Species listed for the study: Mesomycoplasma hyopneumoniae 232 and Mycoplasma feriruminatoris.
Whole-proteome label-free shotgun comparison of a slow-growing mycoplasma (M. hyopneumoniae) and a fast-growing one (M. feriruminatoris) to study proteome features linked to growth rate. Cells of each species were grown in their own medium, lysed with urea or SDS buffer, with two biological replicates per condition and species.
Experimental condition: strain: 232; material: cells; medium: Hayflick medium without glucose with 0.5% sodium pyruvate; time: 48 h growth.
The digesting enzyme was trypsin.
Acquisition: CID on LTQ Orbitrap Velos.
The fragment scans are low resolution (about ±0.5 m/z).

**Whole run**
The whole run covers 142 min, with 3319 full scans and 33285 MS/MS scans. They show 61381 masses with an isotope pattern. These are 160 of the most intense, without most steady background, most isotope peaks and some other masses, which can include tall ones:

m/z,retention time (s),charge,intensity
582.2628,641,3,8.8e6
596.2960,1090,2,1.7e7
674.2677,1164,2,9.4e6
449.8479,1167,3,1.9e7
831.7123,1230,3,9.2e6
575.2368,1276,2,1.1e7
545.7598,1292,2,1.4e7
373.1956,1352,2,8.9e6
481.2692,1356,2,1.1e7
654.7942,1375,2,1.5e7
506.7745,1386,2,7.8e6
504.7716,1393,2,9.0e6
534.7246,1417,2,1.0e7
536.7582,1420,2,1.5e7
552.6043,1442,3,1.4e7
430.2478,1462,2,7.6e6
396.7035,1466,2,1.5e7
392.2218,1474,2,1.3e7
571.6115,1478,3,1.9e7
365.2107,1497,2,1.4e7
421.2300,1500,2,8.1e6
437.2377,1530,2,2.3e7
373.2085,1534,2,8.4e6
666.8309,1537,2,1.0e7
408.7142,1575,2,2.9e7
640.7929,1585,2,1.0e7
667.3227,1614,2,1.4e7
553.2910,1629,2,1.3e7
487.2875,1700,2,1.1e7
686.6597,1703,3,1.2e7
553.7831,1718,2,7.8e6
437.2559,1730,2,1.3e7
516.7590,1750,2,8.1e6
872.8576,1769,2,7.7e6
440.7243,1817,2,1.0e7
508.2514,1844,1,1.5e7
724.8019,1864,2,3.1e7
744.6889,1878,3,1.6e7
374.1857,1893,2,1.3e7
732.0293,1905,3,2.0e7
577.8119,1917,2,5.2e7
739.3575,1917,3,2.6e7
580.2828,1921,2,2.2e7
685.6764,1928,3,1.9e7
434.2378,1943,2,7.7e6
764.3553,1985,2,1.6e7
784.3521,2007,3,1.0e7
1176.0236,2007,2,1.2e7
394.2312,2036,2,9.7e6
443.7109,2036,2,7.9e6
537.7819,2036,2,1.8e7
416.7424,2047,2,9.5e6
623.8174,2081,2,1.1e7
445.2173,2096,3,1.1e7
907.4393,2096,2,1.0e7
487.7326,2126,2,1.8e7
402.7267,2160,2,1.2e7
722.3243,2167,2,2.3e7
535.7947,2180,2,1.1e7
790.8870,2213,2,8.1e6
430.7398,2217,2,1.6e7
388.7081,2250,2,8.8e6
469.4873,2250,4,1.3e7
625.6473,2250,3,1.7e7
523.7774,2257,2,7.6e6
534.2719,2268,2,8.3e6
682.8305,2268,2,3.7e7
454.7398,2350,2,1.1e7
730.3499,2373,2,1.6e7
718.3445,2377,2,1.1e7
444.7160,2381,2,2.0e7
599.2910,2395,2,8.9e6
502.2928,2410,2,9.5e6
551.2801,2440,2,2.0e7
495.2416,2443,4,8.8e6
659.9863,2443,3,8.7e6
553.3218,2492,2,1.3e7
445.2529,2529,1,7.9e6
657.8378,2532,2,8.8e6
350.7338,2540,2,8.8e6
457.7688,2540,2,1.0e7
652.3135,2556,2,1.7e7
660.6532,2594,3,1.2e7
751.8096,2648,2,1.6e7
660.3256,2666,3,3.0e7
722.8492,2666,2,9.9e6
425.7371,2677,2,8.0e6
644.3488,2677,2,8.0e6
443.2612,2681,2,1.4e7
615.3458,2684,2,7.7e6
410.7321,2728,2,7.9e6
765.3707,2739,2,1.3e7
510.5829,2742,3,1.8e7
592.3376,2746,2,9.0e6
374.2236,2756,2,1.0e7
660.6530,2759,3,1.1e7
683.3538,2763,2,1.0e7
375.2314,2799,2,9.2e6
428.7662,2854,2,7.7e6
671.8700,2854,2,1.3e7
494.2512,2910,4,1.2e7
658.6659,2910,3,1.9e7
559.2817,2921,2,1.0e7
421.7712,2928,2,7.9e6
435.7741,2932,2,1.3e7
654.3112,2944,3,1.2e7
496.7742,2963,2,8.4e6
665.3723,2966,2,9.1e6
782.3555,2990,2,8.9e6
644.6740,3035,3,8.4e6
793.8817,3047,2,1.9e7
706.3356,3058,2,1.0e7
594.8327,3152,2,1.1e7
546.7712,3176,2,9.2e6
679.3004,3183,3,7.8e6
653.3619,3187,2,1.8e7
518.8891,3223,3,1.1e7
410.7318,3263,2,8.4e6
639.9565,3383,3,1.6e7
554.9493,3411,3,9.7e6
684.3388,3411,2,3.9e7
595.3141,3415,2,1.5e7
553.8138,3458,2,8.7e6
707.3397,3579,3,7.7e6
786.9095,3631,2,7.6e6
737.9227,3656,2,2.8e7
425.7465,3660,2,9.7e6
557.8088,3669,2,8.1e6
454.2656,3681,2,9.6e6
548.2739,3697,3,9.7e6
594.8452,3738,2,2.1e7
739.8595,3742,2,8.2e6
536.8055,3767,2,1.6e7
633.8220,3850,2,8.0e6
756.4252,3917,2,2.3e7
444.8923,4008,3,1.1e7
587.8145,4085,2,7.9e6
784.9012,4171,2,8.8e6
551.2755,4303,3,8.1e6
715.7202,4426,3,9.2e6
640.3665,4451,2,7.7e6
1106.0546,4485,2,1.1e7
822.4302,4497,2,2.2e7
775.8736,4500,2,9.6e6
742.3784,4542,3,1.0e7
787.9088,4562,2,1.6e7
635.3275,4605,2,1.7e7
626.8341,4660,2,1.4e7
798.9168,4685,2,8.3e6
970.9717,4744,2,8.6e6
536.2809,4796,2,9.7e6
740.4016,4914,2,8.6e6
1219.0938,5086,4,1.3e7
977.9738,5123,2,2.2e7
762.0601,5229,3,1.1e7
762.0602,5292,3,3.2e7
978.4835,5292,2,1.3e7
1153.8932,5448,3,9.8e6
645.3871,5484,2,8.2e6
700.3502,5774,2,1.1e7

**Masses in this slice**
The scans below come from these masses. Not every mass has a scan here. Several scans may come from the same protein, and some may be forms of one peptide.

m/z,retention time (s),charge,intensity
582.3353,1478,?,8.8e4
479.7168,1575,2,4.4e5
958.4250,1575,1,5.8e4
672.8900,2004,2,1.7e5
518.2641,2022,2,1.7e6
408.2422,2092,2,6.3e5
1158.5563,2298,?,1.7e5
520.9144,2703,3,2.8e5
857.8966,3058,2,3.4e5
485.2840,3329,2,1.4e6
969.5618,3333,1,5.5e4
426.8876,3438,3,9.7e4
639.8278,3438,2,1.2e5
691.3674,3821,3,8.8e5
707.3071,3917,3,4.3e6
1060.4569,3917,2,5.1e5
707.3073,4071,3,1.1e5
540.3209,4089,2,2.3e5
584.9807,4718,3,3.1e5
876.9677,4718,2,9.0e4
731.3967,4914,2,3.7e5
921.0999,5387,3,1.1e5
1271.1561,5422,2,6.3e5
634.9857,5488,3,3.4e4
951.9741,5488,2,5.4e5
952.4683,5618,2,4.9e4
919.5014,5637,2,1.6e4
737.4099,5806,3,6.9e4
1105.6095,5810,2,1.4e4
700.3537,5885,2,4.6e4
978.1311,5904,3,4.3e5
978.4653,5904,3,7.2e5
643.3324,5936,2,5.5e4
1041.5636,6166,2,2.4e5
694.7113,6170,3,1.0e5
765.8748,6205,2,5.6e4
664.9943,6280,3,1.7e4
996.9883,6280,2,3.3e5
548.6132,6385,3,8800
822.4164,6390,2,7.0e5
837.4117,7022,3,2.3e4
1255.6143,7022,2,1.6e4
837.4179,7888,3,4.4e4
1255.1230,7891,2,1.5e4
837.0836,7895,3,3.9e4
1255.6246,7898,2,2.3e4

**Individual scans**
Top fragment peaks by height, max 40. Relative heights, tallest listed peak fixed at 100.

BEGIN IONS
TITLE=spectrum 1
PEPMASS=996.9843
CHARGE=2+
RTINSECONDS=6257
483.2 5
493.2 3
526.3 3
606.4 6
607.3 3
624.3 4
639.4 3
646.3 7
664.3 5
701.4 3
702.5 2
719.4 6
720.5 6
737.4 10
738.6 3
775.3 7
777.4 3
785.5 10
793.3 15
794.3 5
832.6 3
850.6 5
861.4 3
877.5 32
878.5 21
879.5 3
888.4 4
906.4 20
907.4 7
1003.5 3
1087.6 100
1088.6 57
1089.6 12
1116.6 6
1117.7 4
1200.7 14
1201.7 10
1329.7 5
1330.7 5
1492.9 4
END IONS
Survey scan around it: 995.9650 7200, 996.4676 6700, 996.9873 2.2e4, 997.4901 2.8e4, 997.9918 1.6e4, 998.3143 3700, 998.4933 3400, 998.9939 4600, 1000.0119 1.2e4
Interpretation: EEIEYEIPIPEDLFEK
Probability: 90%
Marked peaks: 483.2: b_4-H2O | 646.3: b_5-H2O | 664.3: b_5 | 775.3: b_6-H2O | 793.3: b_6 | 794.3: b_6 13C | 877.5: y_7 | 888.4: b_7-H2O | 906.4: b_7 | 907.4: b_7 13C | 1003.5: b_8 | 1087.6: y_9 | 1088.6: y_9 13C | 1116.6: b_9 | 1117.7: b_9 13C | 1200.7: y_10 | 1201.7: y_10 13C | 1329.7: y_11 | 1330.7: y_11 13C | 1492.9: y_12

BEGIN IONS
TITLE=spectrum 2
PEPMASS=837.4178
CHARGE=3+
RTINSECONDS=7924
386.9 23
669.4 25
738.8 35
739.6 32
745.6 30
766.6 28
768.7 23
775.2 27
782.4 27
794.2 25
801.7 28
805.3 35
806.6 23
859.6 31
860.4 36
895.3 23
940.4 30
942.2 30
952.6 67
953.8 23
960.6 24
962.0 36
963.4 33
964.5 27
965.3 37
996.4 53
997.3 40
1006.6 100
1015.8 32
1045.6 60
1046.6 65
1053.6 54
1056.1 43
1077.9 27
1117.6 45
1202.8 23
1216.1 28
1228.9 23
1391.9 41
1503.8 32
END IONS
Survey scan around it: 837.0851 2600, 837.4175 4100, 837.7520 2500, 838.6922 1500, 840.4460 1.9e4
Interpretation: LALAEAVADYDEEIFNNLLEEK with an M+1 precursor
Probability: 60%
Other candidates: something else (40%)
Marked peaks: 745.6: y_6 | 859.6: y_7 | 940.4: b_17++ | 996.4: b_18++ | 1006.6: y_8 | 1117.6: b_20++ | 1503.8: b_14

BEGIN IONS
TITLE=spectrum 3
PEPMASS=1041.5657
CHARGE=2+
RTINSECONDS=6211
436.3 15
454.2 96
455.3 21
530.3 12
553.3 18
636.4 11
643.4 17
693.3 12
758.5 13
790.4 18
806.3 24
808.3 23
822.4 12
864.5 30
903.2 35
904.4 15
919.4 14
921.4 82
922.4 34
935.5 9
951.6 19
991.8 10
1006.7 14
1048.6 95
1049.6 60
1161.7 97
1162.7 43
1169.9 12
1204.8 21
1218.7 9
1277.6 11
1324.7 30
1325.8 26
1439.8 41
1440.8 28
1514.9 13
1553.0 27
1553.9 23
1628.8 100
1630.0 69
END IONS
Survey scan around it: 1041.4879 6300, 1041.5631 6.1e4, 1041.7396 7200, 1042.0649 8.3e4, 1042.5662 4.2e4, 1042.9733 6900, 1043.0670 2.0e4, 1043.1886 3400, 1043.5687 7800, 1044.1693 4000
Interpretation: MIDAVIDYLPSPVDVPPIK
Probability: 99%
Marked peaks: 436.3: y_4-H2O | 454.2: y_4 | 455.3: y_4 13C | 530.3: b_5 | 553.3: y_5 | 643.4: b_6 | 758.5: b_7 | 864.5: y_8 | 919.4: y_17++ | 921.4: b_8 | 922.4: b_8 13C | 951.6: y_9 | 1048.6: y_10 | 1049.6: y_10 13C | 1161.7: y_11 | 1162.7: y_11 13C | 1218.7: b_11 | 1324.7: y_12 | 1325.8: y_12 13C | 1439.8: y_13 | 1440.8: y_13 13C | 1553.0: y_14 | 1553.9: y_14 13C | 1628.8: b_15 | 1630.0: b_15 13C

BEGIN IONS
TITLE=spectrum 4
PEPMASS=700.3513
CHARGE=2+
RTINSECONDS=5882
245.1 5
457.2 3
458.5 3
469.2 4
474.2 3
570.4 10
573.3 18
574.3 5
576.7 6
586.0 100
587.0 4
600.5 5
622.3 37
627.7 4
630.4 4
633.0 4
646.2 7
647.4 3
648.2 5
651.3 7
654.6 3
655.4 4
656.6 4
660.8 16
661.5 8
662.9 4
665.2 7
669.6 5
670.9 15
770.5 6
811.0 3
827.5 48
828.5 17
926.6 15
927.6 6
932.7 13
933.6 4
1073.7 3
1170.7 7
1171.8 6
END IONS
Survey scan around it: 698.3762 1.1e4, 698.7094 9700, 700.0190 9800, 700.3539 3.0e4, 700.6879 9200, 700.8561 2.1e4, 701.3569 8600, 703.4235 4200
Interpretation: NDPFVGSLTFFR
Probability: 99%
Marked peaks: 457.2: b_4-NH3 | 469.2: y_3 | 474.2: b_4 | 570.4: y_4 | 573.3: b_5 | 574.3: b_5 13C | 586.0: y_10++ | 630.4: b_6 | 770.5: y_6 | 827.5: y_7 | 828.5: y_7 13C | 926.6: y_8 | 927.6: y_8 13C | 1073.7: y_9 | 1170.7: y_10 | 1171.8: y_10 13C

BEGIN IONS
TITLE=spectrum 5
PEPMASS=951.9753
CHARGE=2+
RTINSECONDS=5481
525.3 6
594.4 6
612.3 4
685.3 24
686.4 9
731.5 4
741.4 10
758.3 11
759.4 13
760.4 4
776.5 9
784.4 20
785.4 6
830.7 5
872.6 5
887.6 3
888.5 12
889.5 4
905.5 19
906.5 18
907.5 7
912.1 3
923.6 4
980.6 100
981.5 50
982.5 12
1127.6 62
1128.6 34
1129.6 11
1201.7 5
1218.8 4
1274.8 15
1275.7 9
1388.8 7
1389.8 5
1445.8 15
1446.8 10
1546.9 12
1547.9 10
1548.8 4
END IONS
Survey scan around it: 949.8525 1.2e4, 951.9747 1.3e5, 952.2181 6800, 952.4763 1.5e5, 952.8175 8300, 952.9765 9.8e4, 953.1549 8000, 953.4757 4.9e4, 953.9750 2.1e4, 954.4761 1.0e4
Interpretation: AATITGNFFPVVC[Carbamidomethyl]GSSFK
Probability: 99%
Marked peaks: 525.3: y_5 | 612.3: b_7-NH3 | 685.3: y_6 | 686.4: y_6 13C | 759.4: b_8-NH3 | 760.4: b_8-NH3 13C | 776.5: b_8 | 784.4: y_7 | 785.4: y_7 13C | 830.7: y_15++ | 905.5: b_9-H2O | 923.6: b_9 | 980.6: y_9 | 981.5: y_9 13C | 1127.6: y_10 | 1128.6: y_10 13C | 1201.7: b_12-NH3 | 1218.8: b_12 | 1274.8: y_11 | 1275.7: y_11 13C | 1388.8: y_12 | 1389.8: y_12 13C | 1445.8: y_13 | 1446.8: y_13 13C | 1546.9: y_14 | 1547.9: y_14 13C

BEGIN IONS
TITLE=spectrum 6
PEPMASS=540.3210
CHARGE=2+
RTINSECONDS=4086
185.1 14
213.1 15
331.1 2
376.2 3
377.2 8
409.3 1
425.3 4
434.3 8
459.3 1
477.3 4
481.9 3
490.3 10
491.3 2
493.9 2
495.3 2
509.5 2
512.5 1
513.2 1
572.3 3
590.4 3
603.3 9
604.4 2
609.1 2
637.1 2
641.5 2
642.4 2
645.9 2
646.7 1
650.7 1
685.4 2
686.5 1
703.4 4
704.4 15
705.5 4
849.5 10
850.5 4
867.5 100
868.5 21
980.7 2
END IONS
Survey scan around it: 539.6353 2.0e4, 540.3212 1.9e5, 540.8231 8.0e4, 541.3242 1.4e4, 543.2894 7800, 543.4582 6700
Interpretation: VIYTILTEK
Probability: 99%
Marked peaks: 185.1: a_2 | 213.1: b_2 | 376.2: b_3 | 377.2: y_3 | 425.3: y_7-H2O++ | 434.3: y_7++ | 459.3: b_4-H2O | 477.3: b_4 | 481.9: y_8-H2O++ | 490.3: y_4 | 491.3: y_4 13C | 572.3: b_5-H2O | 590.4: b_5 | 603.3: y_5 | 604.4: y_5 13C | 685.4: b_6-H2O | 703.4: b_6 | 704.4: y_6 | 705.5: y_6 13C | 849.5: y_7-H2O | 867.5: y_7 | 868.5: y_7 13C | 980.7: y_8

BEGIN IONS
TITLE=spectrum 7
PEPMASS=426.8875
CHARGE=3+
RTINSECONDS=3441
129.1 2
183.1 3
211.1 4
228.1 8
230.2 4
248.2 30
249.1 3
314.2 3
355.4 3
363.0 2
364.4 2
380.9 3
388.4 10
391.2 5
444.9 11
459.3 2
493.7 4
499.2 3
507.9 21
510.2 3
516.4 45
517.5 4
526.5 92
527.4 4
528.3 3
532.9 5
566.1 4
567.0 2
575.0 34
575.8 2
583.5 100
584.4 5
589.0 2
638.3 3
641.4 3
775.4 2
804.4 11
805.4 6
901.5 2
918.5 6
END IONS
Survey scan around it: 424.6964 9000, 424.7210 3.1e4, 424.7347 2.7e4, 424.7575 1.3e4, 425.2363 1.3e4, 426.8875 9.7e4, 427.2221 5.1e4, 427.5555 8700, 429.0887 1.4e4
Interpretation: INYLHQFDTK
Probability: 99%
Marked peaks: 129.1: y_1-H2O | 211.1: b_2-NH3 | 228.1: b_2 | 230.2: y_2-H2O | 248.2: y_2 | 388.4: y_6++ | 391.2: b_3 | 444.9: y_7++ | 510.2: y_4 | 516.4: b_8++ | 526.5: y_8++ | 583.5: y_9++ | 638.3: y_5 | 641.4: b_5 | 775.4: y_6

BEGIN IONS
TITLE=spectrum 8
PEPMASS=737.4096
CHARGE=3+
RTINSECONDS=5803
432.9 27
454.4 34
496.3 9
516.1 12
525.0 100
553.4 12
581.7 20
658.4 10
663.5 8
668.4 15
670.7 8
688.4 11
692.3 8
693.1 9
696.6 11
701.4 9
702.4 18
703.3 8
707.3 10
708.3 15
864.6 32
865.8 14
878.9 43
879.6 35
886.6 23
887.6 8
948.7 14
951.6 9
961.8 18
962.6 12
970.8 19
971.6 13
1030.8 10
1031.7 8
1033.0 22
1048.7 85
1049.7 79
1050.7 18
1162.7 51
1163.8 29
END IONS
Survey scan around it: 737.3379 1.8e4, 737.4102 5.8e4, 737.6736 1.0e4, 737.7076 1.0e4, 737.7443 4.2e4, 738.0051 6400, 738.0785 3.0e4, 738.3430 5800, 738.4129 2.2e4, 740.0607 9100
Against scan 3, this peptide measures about 128.09 Da heavier. Shared peaks include scan 3's y_4, y_5, y_8, y_9 and y_10. Moved by the same mass: that scan's b_5 to 658.4 (b_6 here), b_7 to 886.6 (b_8 here).
Interpretation: KMIDAVIDYLPSPVDVPPIK
Probability: 99%
Marked peaks: 432.9: y_8++ | 454.4: y_4 | 525.0: y_10++ | 553.4: y_5 | 581.7: y_11++ or b_10++ | 658.4: b_6 | 668.4: y_6 | 864.6: y_8 | 865.8: y_8 13C | 878.9: b_16++ | 886.6: b_8 | 887.6: b_8 13C | 951.6: y_9 | 1033.0: b_19++ or y_19-H2O++ | 1048.7: y_10 | 1162.7: b_10 | 1163.8: b_10 13C

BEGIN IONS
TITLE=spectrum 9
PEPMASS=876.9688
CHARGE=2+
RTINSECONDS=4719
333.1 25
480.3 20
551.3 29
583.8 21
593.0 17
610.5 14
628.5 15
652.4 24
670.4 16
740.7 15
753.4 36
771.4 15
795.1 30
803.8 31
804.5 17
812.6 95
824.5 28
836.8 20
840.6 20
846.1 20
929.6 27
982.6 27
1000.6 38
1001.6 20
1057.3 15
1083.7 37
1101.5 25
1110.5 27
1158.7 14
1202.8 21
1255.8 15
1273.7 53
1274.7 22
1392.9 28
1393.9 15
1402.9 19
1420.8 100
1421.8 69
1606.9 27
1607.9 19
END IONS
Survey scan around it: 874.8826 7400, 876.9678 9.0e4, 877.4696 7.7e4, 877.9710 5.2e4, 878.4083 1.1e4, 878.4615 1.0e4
Interpretation: ERGITITSAATTAFWK
Probability: 99%
Marked peaks: 333.1: y_2 | 480.3: y_3 | 551.3: y_4 | 652.4: y_5 | 670.4: b_6 | 753.4: y_6 | 771.4: b_7 | 803.8: b_15++ or y_15-H2O++ | 812.6: y_15++ | 824.5: y_7 | 840.6: b_8-H2O | 929.6: b_9 | 982.6: y_9 | 1000.6: b_10 | 1001.6: b_10 13C | 1083.7: y_10 | 1101.5: b_11 | 1202.8: b_12 | 1255.8: b_13-H2O | 1273.7: b_13 | 1274.7: b_13 13C | 1392.9: y_13-H2O or a_14 | 1402.9: b_14-H2O | 1420.8: b_14 | 1421.8: b_14 13C | 1606.9: b_15 | 1607.9: b_15 13C

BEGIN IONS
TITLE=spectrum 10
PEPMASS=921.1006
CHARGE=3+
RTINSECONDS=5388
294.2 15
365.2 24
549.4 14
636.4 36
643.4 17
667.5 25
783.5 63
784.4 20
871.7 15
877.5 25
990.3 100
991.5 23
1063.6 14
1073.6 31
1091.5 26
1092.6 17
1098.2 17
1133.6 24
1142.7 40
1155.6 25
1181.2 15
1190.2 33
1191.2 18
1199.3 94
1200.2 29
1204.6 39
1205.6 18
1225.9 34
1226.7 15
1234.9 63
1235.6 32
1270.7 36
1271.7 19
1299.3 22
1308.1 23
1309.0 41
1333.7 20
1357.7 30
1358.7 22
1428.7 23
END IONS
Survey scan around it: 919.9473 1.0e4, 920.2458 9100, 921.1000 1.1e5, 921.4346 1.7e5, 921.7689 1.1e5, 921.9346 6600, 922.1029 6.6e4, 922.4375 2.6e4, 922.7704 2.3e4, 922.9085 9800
Interpretation: AFRDEEEITIEASDDQEFSALAFK
Probability: 99%
Marked peaks: 294.2: y_2 | 365.2: y_3 | 549.4: y_5 | 636.4: y_6 | 667.5: b_11++ | 783.5: y_7 | 784.4: y_7 13C | 877.5: b_7 or y_16-H2O++ | 990.3: b_17++ | 1063.6: b_18++ or a_9 | 1073.6: b_9-H2O | 1091.5: b_9 | 1092.6: b_9 13C | 1098.2: b_19-H2O++ | 1133.6: b_20-H2O++ | 1142.7: b_20++ | 1155.6: y_10 | 1190.2: b_21-H2O++ | 1199.3: b_21++ | 1204.6: b_10 | 1205.6: b_10 13C | 1225.9: b_22-H2O++ | 1234.9: b_22++ | 1270.7: y_11 | 1271.7: y_11 13C | 1299.3: b_23-H2O++ | 1308.1: b_23++ | 1333.7: b_11 | 1357.7: y_12 | 1358.7: y_12 13C | 1428.7: y_13

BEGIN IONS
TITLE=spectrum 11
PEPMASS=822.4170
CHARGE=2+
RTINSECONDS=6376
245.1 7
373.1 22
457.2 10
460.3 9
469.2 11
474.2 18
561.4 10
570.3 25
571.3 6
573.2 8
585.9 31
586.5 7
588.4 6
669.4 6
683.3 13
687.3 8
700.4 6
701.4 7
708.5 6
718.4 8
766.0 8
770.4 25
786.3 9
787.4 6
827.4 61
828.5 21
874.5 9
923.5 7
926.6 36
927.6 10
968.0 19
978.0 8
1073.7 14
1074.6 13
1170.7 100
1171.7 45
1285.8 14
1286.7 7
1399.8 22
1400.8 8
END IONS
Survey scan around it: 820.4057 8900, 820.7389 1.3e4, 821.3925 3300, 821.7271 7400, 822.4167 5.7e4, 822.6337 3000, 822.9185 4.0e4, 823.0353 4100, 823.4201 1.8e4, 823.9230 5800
Relative to scan 4, this peptide measures about 244.13 Da heavier. The peaks in common include scan 4's y_3, y_4, y_6, y_7, y_8, y_9, y_10 and y_10++. Moved by the same mass: scan 4's b_4 to 718.4 (b_6 here), b_6 to 874.5 (b_8 here).
Interpretation: IMNDPFVGSLTFFR
Probability: 99%
Marked peaks: 245.1: b_2 | 457.2: b_4-NH3 | 469.2: y_3 | 474.2: b_4 | 570.3: y_4 | 585.9: y_10++ | 683.3: y_5 | 701.4: b_6-NH3 | 718.4: b_6 | 766.0: y_13++ | 770.4: y_6 | 827.4: y_7 | 828.5: y_7 13C | 874.5: b_8 | 926.6: y_8 | 927.6: y_8 13C | 1073.7: y_9 | 1170.7: y_10 | 1171.7: y_10 13C | 1285.8: y_11 | 1286.7: y_11 13C | 1399.8: y_12 | 1400.8: y_12 13C

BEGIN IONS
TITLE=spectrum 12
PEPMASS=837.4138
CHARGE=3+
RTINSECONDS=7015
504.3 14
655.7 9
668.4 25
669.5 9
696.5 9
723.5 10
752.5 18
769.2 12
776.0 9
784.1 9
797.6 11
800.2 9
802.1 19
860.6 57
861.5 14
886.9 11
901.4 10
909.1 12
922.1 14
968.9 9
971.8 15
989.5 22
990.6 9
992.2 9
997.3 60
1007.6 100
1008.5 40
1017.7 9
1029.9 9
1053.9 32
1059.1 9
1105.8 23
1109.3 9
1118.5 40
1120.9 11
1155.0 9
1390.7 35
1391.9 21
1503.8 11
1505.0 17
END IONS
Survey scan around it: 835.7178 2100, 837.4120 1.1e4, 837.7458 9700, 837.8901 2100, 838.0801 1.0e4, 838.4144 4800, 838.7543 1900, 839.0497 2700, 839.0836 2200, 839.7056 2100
Interpretation: LALAEAVADYDEEIFN[Deamidated]NLLEEK
Probability: 50%
Other candidates: LALAEAVADYDEEIFNN[Deamidated]LLEEK (40%)
Localization is not certain.
Marked peaks for the leading candidate: 504.3: y_8++ | 668.4: b_7 | 669.5: b_7 13C | 752.5: b_14++ | 860.6: y_7 | 861.5: y_7 13C | 922.1: y_15++ | 971.8: y_16++ | 989.5: y_8-H2O or a_10 | 997.3: b_18++ | 1007.6: y_8 | 1008.5: y_8 13C | 1017.7: b_10 | 1053.9: b_19++ | 1109.3: b_20-H2O++ | 1118.5: b_20++ | 1390.7: b_13 | 1391.9: b_13 13C | 1503.8: b_14

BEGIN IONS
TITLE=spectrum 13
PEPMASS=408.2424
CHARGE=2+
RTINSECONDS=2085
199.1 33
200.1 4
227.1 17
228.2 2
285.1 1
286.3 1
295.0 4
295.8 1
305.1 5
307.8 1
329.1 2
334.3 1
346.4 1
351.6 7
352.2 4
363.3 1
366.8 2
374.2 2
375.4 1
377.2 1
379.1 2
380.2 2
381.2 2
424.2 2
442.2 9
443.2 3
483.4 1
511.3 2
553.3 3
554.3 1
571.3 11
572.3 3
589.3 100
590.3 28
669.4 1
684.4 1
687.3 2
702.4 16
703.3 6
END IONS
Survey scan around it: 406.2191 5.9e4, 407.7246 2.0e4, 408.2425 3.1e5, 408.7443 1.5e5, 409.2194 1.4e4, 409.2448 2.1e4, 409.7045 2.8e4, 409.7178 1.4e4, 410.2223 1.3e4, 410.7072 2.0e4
Interpretation: ILFHTGK
Probability: 99%
Marked peaks: 199.1: a_2 | 227.1: b_2 | 305.1: y_3 | 351.6: y_6++ | 424.2: y_4-H2O | 442.2: y_4 | 443.2: y_4 13C | 571.3: y_5-H2O | 589.3: y_5 | 590.3: y_5 13C | 702.4: y_6 | 703.3: y_6 13C

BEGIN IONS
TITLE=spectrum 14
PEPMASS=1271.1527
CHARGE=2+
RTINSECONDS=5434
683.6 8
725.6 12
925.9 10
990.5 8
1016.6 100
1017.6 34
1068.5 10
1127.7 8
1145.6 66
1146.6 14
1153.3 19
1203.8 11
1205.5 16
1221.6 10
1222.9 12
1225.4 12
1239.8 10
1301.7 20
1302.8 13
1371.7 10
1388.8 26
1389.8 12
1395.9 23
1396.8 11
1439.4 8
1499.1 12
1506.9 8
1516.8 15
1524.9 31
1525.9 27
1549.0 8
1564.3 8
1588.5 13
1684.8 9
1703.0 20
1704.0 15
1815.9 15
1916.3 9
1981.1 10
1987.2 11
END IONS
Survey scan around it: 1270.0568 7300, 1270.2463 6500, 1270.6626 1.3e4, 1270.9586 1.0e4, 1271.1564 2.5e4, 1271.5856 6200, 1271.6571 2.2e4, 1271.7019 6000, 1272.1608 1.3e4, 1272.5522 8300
Interpretation: VLDGAVAVLDAQSGVEPQTETVWR with an M+1 precursor
Probability: 90%
Marked peaks: 725.6: b_8 | 1016.6: y_8 | 1017.6: y_8 13C | 1127.7: y_9-H2O | 1145.6: y_9 | 1146.6: y_9 13C | 1221.6: y_23++ or b_13-H2O | 1239.8: b_13 | 1301.7: y_11 | 1302.8: y_11 13C | 1371.7: y_12-NH3 | 1388.8: y_12 | 1389.8: y_12 13C | 1395.9: b_15 | 1396.8: b_15 13C | 1506.9: b_16-H2O | 1516.8: y_13 | 1524.9: b_16 | 1525.9: b_16 13C | 1684.8: y_15-H2O | 1703.0: y_15 | 1704.0: y_15 13C | 1815.9: y_16

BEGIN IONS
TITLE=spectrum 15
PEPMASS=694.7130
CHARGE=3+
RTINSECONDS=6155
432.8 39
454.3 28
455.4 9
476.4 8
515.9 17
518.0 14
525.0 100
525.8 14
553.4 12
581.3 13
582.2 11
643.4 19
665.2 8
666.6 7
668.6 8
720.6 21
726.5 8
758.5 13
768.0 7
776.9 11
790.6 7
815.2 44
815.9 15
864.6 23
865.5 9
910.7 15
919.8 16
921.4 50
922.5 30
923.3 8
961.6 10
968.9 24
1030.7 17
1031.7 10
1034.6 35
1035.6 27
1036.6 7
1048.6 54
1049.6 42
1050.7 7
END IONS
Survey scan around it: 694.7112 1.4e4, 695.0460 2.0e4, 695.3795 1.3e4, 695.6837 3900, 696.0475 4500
Same neutral mass as scan 3, at another charge. Recurring here: scan 3's b_6, b_7, b_8, y_4, y_5, y_8, y_10 and y_17++.
Interpretation: MIDAVIDYLPSPVDVPPIK
Probability: 99%
Marked peaks: 432.8: y_8++ | 454.3: y_4 | 455.4: y_4 13C | 476.4: y_9++ | 518.0: b_9++ | 525.0: y_10++ | 553.4: y_5 | 581.3: y_11++ | 643.4: b_6 | 668.6: y_6 | 720.6: y_13++ | 758.5: b_7 | 768.0: y_14-H2O++ | 776.9: y_14++ | 815.2: b_15++ | 864.6: y_8 | 865.5: y_8 13C | 910.7: y_17-H2O++ | 919.8: y_17++ | 921.4: b_8 | 922.5: b_8 13C | 968.9: b_18++ | 1034.6: b_9 | 1035.6: b_9 13C | 1048.6: y_10 | 1049.6: y_10 13C

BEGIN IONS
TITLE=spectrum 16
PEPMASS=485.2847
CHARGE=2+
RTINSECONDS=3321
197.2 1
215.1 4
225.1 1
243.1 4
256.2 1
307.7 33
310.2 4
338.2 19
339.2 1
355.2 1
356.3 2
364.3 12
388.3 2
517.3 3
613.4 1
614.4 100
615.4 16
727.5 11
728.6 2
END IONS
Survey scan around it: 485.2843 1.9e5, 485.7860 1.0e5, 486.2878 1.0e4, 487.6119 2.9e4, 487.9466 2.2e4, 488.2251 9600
Interpretation: EILPEQLK
Probability: 95%
Marked peaks: 215.1: a_2 | 307.7: y_5++ | 338.2: b_3-H2O | 356.3: b_3 | 364.3: y_6++ | 388.3: y_3 | 517.3: y_4 | 614.4: y_5 | 615.4: y_5 13C | 727.5: y_6 | 728.6: y_6 13C

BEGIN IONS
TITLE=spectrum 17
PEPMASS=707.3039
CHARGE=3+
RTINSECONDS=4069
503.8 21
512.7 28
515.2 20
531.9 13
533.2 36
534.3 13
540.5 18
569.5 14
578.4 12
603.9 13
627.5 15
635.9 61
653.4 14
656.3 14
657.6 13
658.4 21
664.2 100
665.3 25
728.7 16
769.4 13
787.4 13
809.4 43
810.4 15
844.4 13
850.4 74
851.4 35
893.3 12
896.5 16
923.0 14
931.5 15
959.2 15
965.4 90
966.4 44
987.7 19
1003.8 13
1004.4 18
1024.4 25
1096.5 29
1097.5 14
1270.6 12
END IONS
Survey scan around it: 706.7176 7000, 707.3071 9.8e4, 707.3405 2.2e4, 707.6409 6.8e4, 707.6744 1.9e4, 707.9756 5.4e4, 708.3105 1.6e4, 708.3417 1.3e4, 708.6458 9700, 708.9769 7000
Interpretation: IGETHDGVSQMDWMEQEK
Probability: 99%
Marked peaks: 503.8: b_10-H2O++ | 512.7: b_10++ | 515.2: y_4-H2O | 533.2: y_4 | 534.3: y_4 13C | 569.5: b_11-H2O++ | 578.4: b_11++ | 603.9: y_9-H2O++ | 635.9: b_12++ | 653.4: b_6 | 656.3: y_10++ | 664.2: y_5 | 665.3: y_5 13C | 728.7: b_13++ | 809.4: b_8 | 810.4: b_8 13C | 850.4: y_6 | 851.4: y_6 13C | 896.5: b_9 | 923.0: b_16++ | 965.4: y_7 | 966.4: y_7 13C | 987.7: b_17++ | 1003.8: y_17++ | 1024.4: b_10 | 1096.5: y_8 | 1097.5: y_8 13C | 1270.6: b_12

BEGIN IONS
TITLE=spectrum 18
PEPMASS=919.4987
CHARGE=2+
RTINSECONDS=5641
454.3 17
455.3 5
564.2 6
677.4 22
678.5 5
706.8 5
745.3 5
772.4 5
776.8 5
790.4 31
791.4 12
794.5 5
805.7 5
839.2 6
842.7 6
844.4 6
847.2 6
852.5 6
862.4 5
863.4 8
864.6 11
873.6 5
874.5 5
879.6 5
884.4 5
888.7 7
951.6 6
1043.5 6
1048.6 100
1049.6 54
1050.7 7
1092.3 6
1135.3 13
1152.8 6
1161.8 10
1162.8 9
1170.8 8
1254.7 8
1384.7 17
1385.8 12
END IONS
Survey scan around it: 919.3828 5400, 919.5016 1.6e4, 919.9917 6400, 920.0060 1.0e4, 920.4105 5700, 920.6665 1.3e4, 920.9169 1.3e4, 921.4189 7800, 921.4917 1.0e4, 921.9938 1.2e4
Compared with scan 3, the neutral mass is about 244.13 Da lighter. Recurring here: scan 3's y_4, y_8, y_9, y_10 and y_11. Shifted by that mass: that scan's b_8 to 677.4 (b_6 here), b_15 to 1384.7 (b_13 here).
Interpretation: DAVIDYLPSPVDVPPIK
Probability: 99%
Marked peaks: 454.3: y_4 | 455.3: y_4 13C | 677.4: b_6 | 678.5: b_6 13C | 772.4: b_7-H2O | 790.4: b_7 | 791.4: b_7 13C | 864.6: y_8 | 951.6: y_9 | 1048.6: y_10 | 1049.6: y_10 13C | 1161.8: y_11 | 1162.8: y_11 13C | 1384.7: b_13 | 1385.8: b_13 13C

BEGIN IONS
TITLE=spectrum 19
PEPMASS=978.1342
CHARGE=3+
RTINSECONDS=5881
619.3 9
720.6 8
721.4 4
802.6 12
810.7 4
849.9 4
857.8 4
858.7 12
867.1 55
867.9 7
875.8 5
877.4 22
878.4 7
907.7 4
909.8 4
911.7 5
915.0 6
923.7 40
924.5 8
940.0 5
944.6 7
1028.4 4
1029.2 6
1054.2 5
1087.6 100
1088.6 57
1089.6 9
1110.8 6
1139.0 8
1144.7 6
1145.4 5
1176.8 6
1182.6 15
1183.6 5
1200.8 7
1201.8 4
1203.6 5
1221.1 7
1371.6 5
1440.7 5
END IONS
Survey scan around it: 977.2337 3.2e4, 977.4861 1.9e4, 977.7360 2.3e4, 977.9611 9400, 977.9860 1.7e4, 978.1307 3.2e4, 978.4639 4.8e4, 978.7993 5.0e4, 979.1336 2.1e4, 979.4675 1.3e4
Relative to scan 1, the neutral mass is about 939.43 Da heavier. Shared peaks include that scan's y_7, y_9 and y_10.
Interpretation: AYNYDGQKEEIEYEIPIPEDLFEK
Probability: 90%
Marked peaks: 802.6: b_13++ or y_13-H2O++ | 867.1: b_14++ | 877.4: y_7 | 878.4: y_7 13C | 923.7: b_15++ | 1028.4: b_17++ | 1087.6: y_9 | 1088.6: y_9 13C | 1182.6: y_10-H2O | 1183.6: y_10-H2O 13C | 1200.8: y_10 | 1201.8: y_10 13C | 1440.7: b_12

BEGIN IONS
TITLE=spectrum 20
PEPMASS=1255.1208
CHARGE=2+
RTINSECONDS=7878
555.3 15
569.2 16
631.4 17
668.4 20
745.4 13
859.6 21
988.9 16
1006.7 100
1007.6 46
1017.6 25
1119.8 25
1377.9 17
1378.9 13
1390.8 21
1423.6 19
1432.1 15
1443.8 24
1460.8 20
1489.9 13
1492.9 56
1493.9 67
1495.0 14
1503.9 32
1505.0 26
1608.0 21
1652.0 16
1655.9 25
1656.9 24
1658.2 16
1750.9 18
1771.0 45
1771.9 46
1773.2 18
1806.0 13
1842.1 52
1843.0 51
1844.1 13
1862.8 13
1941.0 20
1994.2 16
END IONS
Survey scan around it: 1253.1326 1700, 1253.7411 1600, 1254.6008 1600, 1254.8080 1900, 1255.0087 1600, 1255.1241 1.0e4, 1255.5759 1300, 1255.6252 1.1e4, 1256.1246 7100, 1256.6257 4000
Interpretation: LALAEAVADYDEEIFNNLLEEK
Probability: 99%
Marked peaks: 631.4: y_5 | 668.4: b_7 | 745.4: y_6 | 859.6: y_7 | 1006.7: y_8 | 1007.6: y_8 13C | 1017.6: b_10 | 1119.8: y_9 | 1377.9: y_11 | 1378.9: y_11 13C | 1390.8: b_13 | 1492.9: y_12 | 1503.9: b_14 | 1505.0: b_14 13C | 1655.9: y_13 | 1656.9: y_13 13C | 1771.0: y_14 | 1771.9: y_14 13C | 1842.1: y_15 | 1843.0: y_15 13C | 1941.0: y_16 | 1994.2: y_17-H2O

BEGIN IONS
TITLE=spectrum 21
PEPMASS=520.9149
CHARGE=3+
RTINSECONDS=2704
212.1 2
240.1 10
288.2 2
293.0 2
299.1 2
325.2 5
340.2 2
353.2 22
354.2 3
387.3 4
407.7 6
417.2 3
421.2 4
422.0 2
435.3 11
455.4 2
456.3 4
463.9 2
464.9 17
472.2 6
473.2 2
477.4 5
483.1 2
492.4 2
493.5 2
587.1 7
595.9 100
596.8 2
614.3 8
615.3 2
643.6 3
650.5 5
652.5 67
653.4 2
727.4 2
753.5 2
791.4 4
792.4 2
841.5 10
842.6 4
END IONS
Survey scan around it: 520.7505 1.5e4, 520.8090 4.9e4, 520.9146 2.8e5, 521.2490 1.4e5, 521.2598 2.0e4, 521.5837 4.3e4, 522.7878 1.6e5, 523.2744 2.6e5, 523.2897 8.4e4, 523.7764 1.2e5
Interpretation: EQLFDNSIHNSEK
Probability: 99%
Marked peaks: 240.1: b_2-H2O | 353.2: b_3-H2O | 407.7: y_7++ | 435.3: y_11+++ | 464.9: y_8++ | 477.4: y_4 | 595.9: y_10++ | 614.3: y_5 | 652.5: y_11++ | 727.4: y_6

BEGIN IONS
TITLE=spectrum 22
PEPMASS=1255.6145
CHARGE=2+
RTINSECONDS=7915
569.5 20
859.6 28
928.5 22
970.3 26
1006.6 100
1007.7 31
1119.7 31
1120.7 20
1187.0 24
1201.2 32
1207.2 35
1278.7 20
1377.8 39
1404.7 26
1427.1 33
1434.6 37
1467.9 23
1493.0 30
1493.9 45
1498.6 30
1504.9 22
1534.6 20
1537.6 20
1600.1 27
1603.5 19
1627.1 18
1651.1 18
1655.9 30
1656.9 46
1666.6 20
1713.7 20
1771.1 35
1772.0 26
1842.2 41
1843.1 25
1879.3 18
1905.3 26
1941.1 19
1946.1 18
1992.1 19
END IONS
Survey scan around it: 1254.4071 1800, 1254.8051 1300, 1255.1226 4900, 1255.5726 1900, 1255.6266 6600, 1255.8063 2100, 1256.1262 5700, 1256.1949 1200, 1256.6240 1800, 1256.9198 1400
Interpretation: LALAEAVADYDEEIFNNLLEEK with an M+1 precursor
Probability: 60%
Other candidates: something else (40%)
Marked peaks: 569.5: b_6 | 859.6: y_7 | 1006.6: y_8 | 1007.7: y_8 13C | 1119.7: y_9 | 1120.7: y_9 13C | 1377.8: y_11 | 1493.0: y_12 | 1651.1: b_15 | 1655.9: y_13 | 1771.1: y_14 | 1772.0: y_14 13C | 1941.1: y_16 | 1992.1: b_18

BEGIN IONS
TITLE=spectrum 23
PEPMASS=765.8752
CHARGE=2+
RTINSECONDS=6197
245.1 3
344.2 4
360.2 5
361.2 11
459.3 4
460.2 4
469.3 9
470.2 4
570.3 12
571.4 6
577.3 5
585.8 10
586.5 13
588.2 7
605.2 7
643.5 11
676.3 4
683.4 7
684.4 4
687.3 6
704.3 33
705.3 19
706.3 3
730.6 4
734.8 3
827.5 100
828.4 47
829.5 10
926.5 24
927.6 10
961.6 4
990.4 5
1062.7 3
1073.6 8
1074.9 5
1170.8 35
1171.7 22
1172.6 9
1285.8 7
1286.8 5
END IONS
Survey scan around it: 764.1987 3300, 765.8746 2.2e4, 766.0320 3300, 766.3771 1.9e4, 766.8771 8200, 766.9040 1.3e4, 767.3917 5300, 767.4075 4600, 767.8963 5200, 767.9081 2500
Relative to scan 11, this peptide measures about 113.08 Da lighter. Shared peaks include scan 11's y_4, y_5, y_7, y_8, y_9, y_10, y_10++ and y_11. Shifted by that mass: scan 11's b_4 to 361.2 (b_3 here), b_6 to 605.2 (b_5 here).
Interpretation: MNDPFVGSLTFFR
Probability: 99%
Marked peaks: 344.2: b_3-NH3 | 361.2: b_3 | 469.3: y_3 | 570.3: y_4 | 571.4: y_4 13C | 577.3: a_5 | 585.8: y_10++ | 588.2: b_5-NH3 | 605.2: b_5 | 643.5: y_11++ | 676.3: a_6 | 683.4: y_5 | 687.3: b_6-NH3 | 704.3: b_6 | 705.3: b_6 13C | 827.5: y_7 | 828.4: y_7 13C | 926.5: y_8 | 927.6: y_8 13C | 961.6: b_9 | 1062.7: b_10 | 1073.6: y_9 | 1170.8: y_10 | 1171.7: y_10 13C | 1285.8: y_11 | 1286.8: y_11 13C

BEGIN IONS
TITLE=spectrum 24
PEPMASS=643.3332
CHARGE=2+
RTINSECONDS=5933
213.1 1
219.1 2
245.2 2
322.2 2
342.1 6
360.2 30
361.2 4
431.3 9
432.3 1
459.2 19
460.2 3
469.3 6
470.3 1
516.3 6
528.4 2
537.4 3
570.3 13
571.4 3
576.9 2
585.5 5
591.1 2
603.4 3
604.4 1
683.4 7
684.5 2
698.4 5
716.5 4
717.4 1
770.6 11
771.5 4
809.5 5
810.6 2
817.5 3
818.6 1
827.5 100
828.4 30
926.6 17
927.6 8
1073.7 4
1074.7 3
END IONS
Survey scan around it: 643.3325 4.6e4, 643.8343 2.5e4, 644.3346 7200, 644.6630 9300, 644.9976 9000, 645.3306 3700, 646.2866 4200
Relative to scan 4, this peptide measures about 114.04 Da lighter. The peaks in common include scan 4's y_3, y_4, y_6, y_7, y_8 and y_9. Moved by the same mass: scan 4's b_4 to 360.2 (b_3 here), b_5 to 459.2 (b_4 here), b_6 to 516.3 (b_5 here).
Interpretation: DPFVGSLTFFR
Probability: 99%
Marked peaks: 213.1: b_2 | 322.2: y_2 | 342.1: b_3-H2O | 360.2: b_3 | 361.2: b_3 13C | 431.3: a_4 | 459.2: b_4 | 460.2: b_4 13C | 469.3: y_3 | 470.3: y_3 13C | 516.3: b_5 | 528.4: y_9-H2O++ | 537.4: y_9++ | 570.3: y_4 | 571.4: y_4 13C | 603.4: b_6 | 604.4: b_6 13C | 683.4: y_5 | 684.5: y_5 13C | 698.4: b_7-H2O | 716.5: b_7 | 717.4: b_7 13C | 770.6: y_6 | 771.5: y_6 13C | 809.5: y_7-H2O | 810.6: y_7-H2O 13C | 817.5: b_8 | 818.6: b_8 13C | 827.5: y_7 | 828.4: y_7 13C | 926.6: y_8 | 927.6: y_8 13C | 1073.7: y_9 | 1074.7: y_9 13C

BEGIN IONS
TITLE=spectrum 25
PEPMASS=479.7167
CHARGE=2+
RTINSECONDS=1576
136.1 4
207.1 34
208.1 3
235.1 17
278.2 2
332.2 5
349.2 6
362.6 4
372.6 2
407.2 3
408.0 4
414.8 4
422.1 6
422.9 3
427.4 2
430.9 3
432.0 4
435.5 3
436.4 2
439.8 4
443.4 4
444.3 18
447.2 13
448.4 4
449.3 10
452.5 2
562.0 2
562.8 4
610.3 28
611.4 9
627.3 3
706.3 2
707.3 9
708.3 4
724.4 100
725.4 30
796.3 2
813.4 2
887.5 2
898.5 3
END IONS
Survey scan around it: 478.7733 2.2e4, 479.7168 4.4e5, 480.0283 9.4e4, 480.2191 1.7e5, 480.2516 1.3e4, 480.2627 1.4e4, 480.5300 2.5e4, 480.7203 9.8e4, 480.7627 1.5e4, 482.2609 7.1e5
Interpretation: AYNYDGQK
Probability: 99%
Marked peaks: 136.1: imm(Y) | 207.1: a_2 | 235.1: b_2 | 349.2: b_3 | 444.3: y_7++ | 447.2: y_4 | 448.4: y_4 13C | 610.3: y_5 | 611.4: y_5 13C | 627.3: b_5 | 706.3: y_6-H2O | 707.3: y_6-NH3 | 708.3: y_6-NH3 13C | 724.4: y_6 | 725.4: y_6 13C

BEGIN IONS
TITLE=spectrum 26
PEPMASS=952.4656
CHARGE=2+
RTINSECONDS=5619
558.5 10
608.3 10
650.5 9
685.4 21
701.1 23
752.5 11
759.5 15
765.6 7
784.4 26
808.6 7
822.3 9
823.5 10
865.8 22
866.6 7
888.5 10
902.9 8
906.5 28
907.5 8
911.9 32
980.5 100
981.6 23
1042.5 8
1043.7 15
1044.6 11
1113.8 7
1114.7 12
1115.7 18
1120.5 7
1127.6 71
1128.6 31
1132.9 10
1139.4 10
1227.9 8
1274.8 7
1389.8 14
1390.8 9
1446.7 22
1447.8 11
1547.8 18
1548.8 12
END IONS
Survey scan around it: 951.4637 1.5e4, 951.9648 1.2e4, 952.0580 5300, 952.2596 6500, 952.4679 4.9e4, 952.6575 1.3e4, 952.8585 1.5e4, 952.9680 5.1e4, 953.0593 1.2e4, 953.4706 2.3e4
Compared with scan 5, this peptide measures about 0.98 Da heavier. Shared peaks include that scan's y_6, y_7, y_9, y_10 and y_11.
Interpretation: AATITGN[Deamidated]FFPVVC[Carbamidomethyl]GSSFK
Probability: 90%
Marked peaks: 685.4: y_6 | 759.5: b_8-H2O | 765.6: y_14-H2O++ | 784.4: y_7 | 906.5: b_9-H2O | 907.5: b_9-H2O 13C | 980.5: y_9 | 981.6: y_9 13C | 1120.5: b_11 | 1127.6: y_10 | 1128.6: y_10 13C | 1274.8: y_11 | 1389.8: y_12 | 1390.8: y_12 13C | 1446.7: y_13 | 1447.8: y_13 13C | 1547.8: y_14 | 1548.8: y_14 13C

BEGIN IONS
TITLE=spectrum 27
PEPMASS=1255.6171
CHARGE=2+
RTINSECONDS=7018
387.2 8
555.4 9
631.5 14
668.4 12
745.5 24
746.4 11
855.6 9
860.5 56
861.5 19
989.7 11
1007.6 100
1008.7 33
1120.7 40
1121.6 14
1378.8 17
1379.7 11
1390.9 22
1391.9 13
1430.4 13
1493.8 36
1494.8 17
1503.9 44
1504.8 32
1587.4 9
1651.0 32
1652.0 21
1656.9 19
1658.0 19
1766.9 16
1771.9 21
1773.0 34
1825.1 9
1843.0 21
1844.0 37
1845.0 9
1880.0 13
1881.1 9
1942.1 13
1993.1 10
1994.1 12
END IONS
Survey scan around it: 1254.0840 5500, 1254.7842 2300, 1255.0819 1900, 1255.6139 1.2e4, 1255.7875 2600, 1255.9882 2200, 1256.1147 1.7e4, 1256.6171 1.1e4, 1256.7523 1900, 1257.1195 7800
Relative to scan 20, this peptide measures about 0.99 Da heavier. Shared peaks include that scan's b_7, b_13, b_14 and y_5.
Interpretation: LALAEAVADYDEEIFNN[Deamidated]LLEEK
Probability: 75%
Other candidates: LALAEAVADYDEEIFN[Deamidated]NLLEEK (25%)
Localization is not certain.
Marked peaks for the leading candidate: 387.2: y_3-H2O | 631.5: y_5 | 668.4: b_7 | 860.5: y_7 | 861.5: y_7 13C | 989.7: a_10 or y_8-H2O | 1007.6: y_8 | 1008.7: y_8 13C | 1120.7: y_9 | 1121.6: y_9 13C | 1378.8: y_11 | 1379.7: y_11 13C | 1390.9: b_13 | 1391.9: b_13 13C | 1493.8: y_12 | 1494.8: y_12 13C | 1503.9: b_14 | 1504.8: b_14 13C | 1651.0: b_15 | 1652.0: b_15 13C | 1656.9: y_13 | 1658.0: y_13 13C | 1771.9: y_14 | 1843.0: y_15 | 1880.0: b_17 | 1881.1: b_17 13C | 1942.1: y_16 | 1993.1: b_18 | 1994.1: b_18 13C

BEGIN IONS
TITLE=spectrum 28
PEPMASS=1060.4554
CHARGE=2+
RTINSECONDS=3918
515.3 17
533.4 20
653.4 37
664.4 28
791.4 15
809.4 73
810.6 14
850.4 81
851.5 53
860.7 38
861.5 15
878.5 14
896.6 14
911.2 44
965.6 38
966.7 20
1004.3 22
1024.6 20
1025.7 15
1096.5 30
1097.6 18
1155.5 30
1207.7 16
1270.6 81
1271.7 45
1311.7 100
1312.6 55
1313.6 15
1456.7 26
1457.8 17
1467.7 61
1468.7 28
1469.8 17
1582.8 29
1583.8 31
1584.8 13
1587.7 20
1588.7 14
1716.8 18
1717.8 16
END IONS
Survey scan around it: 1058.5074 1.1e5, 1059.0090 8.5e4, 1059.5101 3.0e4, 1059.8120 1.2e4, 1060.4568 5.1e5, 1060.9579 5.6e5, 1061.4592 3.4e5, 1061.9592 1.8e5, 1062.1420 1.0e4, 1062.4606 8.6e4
The same neutral mass as scan 17, at another charge, but 3 min earlier. Recurring here: that scan's b_10, b_12, y_4, y_5, y_6, y_7, y_8 and y_17++.
Interpretation: IGETHDGVSQMDWMEQEK
Probability: 99%
Marked peaks: 515.3: y_4-H2O | 533.4: y_4 | 653.4: b_6 | 664.4: y_5 | 791.4: b_8-H2O | 809.4: b_8 | 810.6: b_8 13C | 850.4: y_6 | 851.5: y_6 13C | 860.7: y_14++ | 878.5: b_9-H2O | 896.6: b_9 | 911.2: y_15++ | 965.6: y_7 | 966.7: y_7 13C | 1004.3: y_17++ | 1024.6: b_10 | 1025.7: b_10 13C | 1096.5: y_8 | 1097.6: y_8 13C | 1155.5: b_11 | 1270.6: b_12 | 1271.7: b_12 13C | 1311.7: y_10 | 1312.6: y_10 13C | 1456.7: b_13 | 1457.8: b_13 13C | 1467.7: y_12 | 1468.7: y_12 13C | 1582.8: y_13 | 1583.8: y_13 13C | 1587.7: b_14 | 1588.7: b_14 13C | 1716.8: b_15 | 1717.8: b_15 13C

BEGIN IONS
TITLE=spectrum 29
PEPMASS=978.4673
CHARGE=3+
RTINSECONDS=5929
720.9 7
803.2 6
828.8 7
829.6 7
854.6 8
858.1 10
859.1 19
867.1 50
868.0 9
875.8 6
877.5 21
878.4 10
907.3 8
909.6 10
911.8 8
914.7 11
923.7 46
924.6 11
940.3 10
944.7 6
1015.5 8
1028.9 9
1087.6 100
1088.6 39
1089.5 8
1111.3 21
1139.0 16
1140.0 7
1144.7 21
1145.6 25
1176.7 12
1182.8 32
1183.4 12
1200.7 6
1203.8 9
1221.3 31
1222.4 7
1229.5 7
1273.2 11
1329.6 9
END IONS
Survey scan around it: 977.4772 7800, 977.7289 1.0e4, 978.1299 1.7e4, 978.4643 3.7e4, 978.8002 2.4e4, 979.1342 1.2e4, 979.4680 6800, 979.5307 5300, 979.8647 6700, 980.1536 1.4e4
Interpretation: AYNYDGQKEEIEYEIPIPEDLFEK with an M+1 precursor
Probability: 85%
Other candidates: something else (15%)
Marked peaks: 720.9: b_12++ | 867.1: b_14++ | 877.5: y_7 | 878.4: y_7 13C | 914.7: b_15-H2O++ | 923.7: b_15++ | 940.3: b_8 | 1028.9: b_17++ | 1087.6: y_9 | 1088.6: y_9 13C | 1144.7: y_19-H2O++ | 1200.7: y_10 | 1329.6: y_11

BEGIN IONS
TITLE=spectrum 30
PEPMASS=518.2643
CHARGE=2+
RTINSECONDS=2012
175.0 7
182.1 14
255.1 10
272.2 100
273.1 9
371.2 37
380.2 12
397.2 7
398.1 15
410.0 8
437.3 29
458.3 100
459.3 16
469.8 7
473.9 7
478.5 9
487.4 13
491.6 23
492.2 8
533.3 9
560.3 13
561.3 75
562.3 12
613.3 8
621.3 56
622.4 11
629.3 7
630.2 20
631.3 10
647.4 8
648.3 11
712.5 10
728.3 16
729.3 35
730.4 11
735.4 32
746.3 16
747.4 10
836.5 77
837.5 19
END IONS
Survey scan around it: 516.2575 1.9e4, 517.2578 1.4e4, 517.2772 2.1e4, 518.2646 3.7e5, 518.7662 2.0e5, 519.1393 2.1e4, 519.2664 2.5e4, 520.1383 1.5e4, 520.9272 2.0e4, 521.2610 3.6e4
Interpretation: QATNYSVPR
Probability: 99%
Marked peaks: 175.0: y_1 | 182.1: b_2-H2O | 255.1: y_2-NH3 | 272.2: y_2 | 371.2: y_3 | 397.2: b_4-H2O | 398.1: b_4-NH3 | 458.3: y_4 | 459.3: y_4 13C | 560.3: b_5-H2O | 561.3: b_5-NH3 | 562.3: b_5-NH3 13C | 621.3: y_5 | 622.4: y_5 13C | 647.4: b_6-H2O | 648.3: b_6-NH3 | 735.4: y_6 | 746.3: b_7-H2O | 747.4: b_7-H2O 13C | 836.5: y_7 | 837.5: y_7 13C

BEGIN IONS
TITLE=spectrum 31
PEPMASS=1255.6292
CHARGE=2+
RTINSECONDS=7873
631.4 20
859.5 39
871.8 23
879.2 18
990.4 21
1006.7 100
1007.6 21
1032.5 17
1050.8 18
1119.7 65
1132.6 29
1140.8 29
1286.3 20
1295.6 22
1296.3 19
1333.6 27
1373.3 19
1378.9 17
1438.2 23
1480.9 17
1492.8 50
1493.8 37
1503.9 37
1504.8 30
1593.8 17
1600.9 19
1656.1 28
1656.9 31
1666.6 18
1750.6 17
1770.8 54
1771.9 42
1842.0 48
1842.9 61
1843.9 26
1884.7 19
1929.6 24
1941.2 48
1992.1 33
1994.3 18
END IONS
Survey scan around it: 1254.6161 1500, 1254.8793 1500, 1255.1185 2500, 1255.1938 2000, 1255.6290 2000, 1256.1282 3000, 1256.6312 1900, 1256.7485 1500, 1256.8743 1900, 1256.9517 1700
Interpretation: LALAEAVADYDEEIFNNLLEEK with an M+1 precursor
Probability: 99%
Marked peaks: 631.4: y_5 | 859.5: y_7 | 1006.7: y_8 | 1007.6: y_8 13C | 1119.7: y_9 | 1132.6: b_11 | 1492.8: y_12 | 1493.8: y_12 13C | 1503.9: b_14 | 1504.8: b_14 13C | 1656.1: y_13 | 1770.8: y_14 | 1771.9: y_14 13C | 1842.0: y_15 | 1842.9: y_15 13C | 1941.2: y_16 | 1992.1: b_18

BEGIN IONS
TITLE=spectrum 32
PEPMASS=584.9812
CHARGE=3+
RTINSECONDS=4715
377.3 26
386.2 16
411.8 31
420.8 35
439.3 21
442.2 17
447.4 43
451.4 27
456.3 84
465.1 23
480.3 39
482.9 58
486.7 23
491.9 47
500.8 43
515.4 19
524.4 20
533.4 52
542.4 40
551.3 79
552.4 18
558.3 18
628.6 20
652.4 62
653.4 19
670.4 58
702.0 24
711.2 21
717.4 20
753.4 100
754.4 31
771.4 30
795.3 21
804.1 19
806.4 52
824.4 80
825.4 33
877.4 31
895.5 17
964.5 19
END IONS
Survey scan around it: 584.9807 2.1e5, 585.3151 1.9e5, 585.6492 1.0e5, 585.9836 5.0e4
The same neutral mass as scan 9, in a different charge state and at about the same time. Recurring here: that scan's b_6, b_7, y_3, y_4, y_5, y_6 and y_7.
Interpretation: ERGITITSAATTAFWK
Probability: 99%
Marked peaks: 377.3: y_6++ or b_7-H2O++ | 386.2: b_7++ | 439.3: y_8-H2O++ or b_4-NH3 | 456.3: b_4 | 465.1: b_9++ | 480.3: y_3 | 491.9: y_9++ | 500.8: b_10++ | 542.4: y_10++ | 551.3: y_4 | 552.4: y_4 13C | 652.4: y_5 | 653.4: y_5 13C | 670.4: b_6 | 702.0: b_14-H2O++ | 711.2: b_14++ | 753.4: y_6 | 754.4: y_6 13C | 771.4: b_7 | 804.1: b_15++ | 824.4: y_7 | 825.4: y_7 13C | 895.5: y_8 | 964.5: y_9-H2O

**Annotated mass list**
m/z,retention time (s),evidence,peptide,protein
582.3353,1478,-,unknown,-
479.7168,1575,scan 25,AYNYDGQK,fusA
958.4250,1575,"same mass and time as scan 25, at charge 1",AYNYDGQK,fusA
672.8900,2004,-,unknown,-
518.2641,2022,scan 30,QATNYSVPR,fusA
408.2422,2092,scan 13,ILFHTGK,fusA
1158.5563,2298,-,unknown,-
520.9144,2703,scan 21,EQLFDNSIHNSEK,Glutamyl-tRNA amidotransferase (A0ABD4SXN9)
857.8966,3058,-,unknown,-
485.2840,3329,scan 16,EILPEQLK,fusA
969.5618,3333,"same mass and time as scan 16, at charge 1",EILPEQLK,fusA
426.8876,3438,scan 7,INYLHQFDTK,Glutamyl-tRNA amidotransferase (A0ABD4SXN9)
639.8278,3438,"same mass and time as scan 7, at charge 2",INYLHQFDTK,Glutamyl-tRNA amidotransferase (A0ABD4SXN9)
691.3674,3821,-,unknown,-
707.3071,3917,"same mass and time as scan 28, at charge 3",IGETHDGVSQMDWMEQEK,fusA
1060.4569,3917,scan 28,IGETHDGVSQMDWMEQEK,fusA
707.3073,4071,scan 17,IGETHDGVSQMDWMEQEK,fusA
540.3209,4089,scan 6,VIYTILTEK,Glutamyl-tRNA amidotransferase (A0ABD4SXN9)
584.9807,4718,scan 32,ERGITITSAATTAFWK,fusA
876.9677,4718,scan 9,ERGITITSAATTAFWK,fusA
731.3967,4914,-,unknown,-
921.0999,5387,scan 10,AFRDEEEITIEASDDQEFSALAFK,fusA
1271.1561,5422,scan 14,VLDGAVAVLDAQSGVEPQTETVWR with an M+1 precursor,fusA
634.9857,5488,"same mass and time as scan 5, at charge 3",AATITGNFFPVVC[Carbamidomethyl]GSSFK,fusA
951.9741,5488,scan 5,AATITGNFFPVVC[Carbamidomethyl]GSSFK,fusA
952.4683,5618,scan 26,AATITGN[Deamidated]FFPVVC[Carbamidomethyl]GSSFK,fusA
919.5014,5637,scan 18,DAVIDYLPSPVDVPPIK,fusA
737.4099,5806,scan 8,KMIDAVIDYLPSPVDVPPIK,fusA
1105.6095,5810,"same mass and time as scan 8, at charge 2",KMIDAVIDYLPSPVDVPPIK,fusA
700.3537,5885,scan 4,NDPFVGSLTFFR,fusA
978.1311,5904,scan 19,AYNYDGQKEEIEYEIPIPEDLFEK,fusA
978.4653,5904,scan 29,AYNYDGQKEEIEYEIPIPEDLFEK with an M+1 precursor,fusA
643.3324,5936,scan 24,DPFVGSLTFFR,fusA
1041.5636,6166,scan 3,MIDAVIDYLPSPVDVPPIK,fusA
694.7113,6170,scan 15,MIDAVIDYLPSPVDVPPIK,fusA
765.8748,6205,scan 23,MNDPFVGSLTFFR,fusA
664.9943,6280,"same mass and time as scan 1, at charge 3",EEIEYEIPIPEDLFEK,fusA
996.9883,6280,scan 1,EEIEYEIPIPEDLFEK,fusA
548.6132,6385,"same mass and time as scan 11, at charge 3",IMNDPFVGSLTFFR,fusA
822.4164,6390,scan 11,IMNDPFVGSLTFFR,fusA
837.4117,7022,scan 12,LALAEAVADYDEEIFN[Deamidated]NLLEEK (site uncertain),fusA
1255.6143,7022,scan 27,LALAEAVADYDEEIFNN[Deamidated]LLEEK (site uncertain),fusA
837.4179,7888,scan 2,LALAEAVADYDEEIFNNLLEEK with an M+1 precursor (uncertain),"fusA, if the peptide is right"
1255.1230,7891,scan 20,LALAEAVADYDEEIFNNLLEEK,fusA
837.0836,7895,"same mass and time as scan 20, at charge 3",LALAEAVADYDEEIFNNLLEEK,fusA
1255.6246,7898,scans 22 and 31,LALAEAVADYDEEIFNNLLEEK with an M+1 precursor,fusA

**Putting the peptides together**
- Scans 1, 3, 4, 5, 8, 9, 10, 11, 12, 13, 14, 15, 16, 17, 18, 19, 20, 23, 24, 25, 26, 27, 28, 29, 30, 31 and 32: 19 peptides of Elongation factor G (fusA, Q601W8, Mesomycoplasma hyopneumoniae). These scans cover residues 30-36, 40-73, 98-130, 183-206, 212-241, 246-263 and 269-326 of its 694 residues. Scans 2 and 22 may belong here too.
- Scans 6, 7 and 21: 3 peptides of Glutamyl-tRNA amidotransferase (FEF30_00465, A0ABD4SXN9, Mesomycoplasma hyopneumoniae). These scans cover residues 34-42, 49-58 and 88-100 of its 110 residues.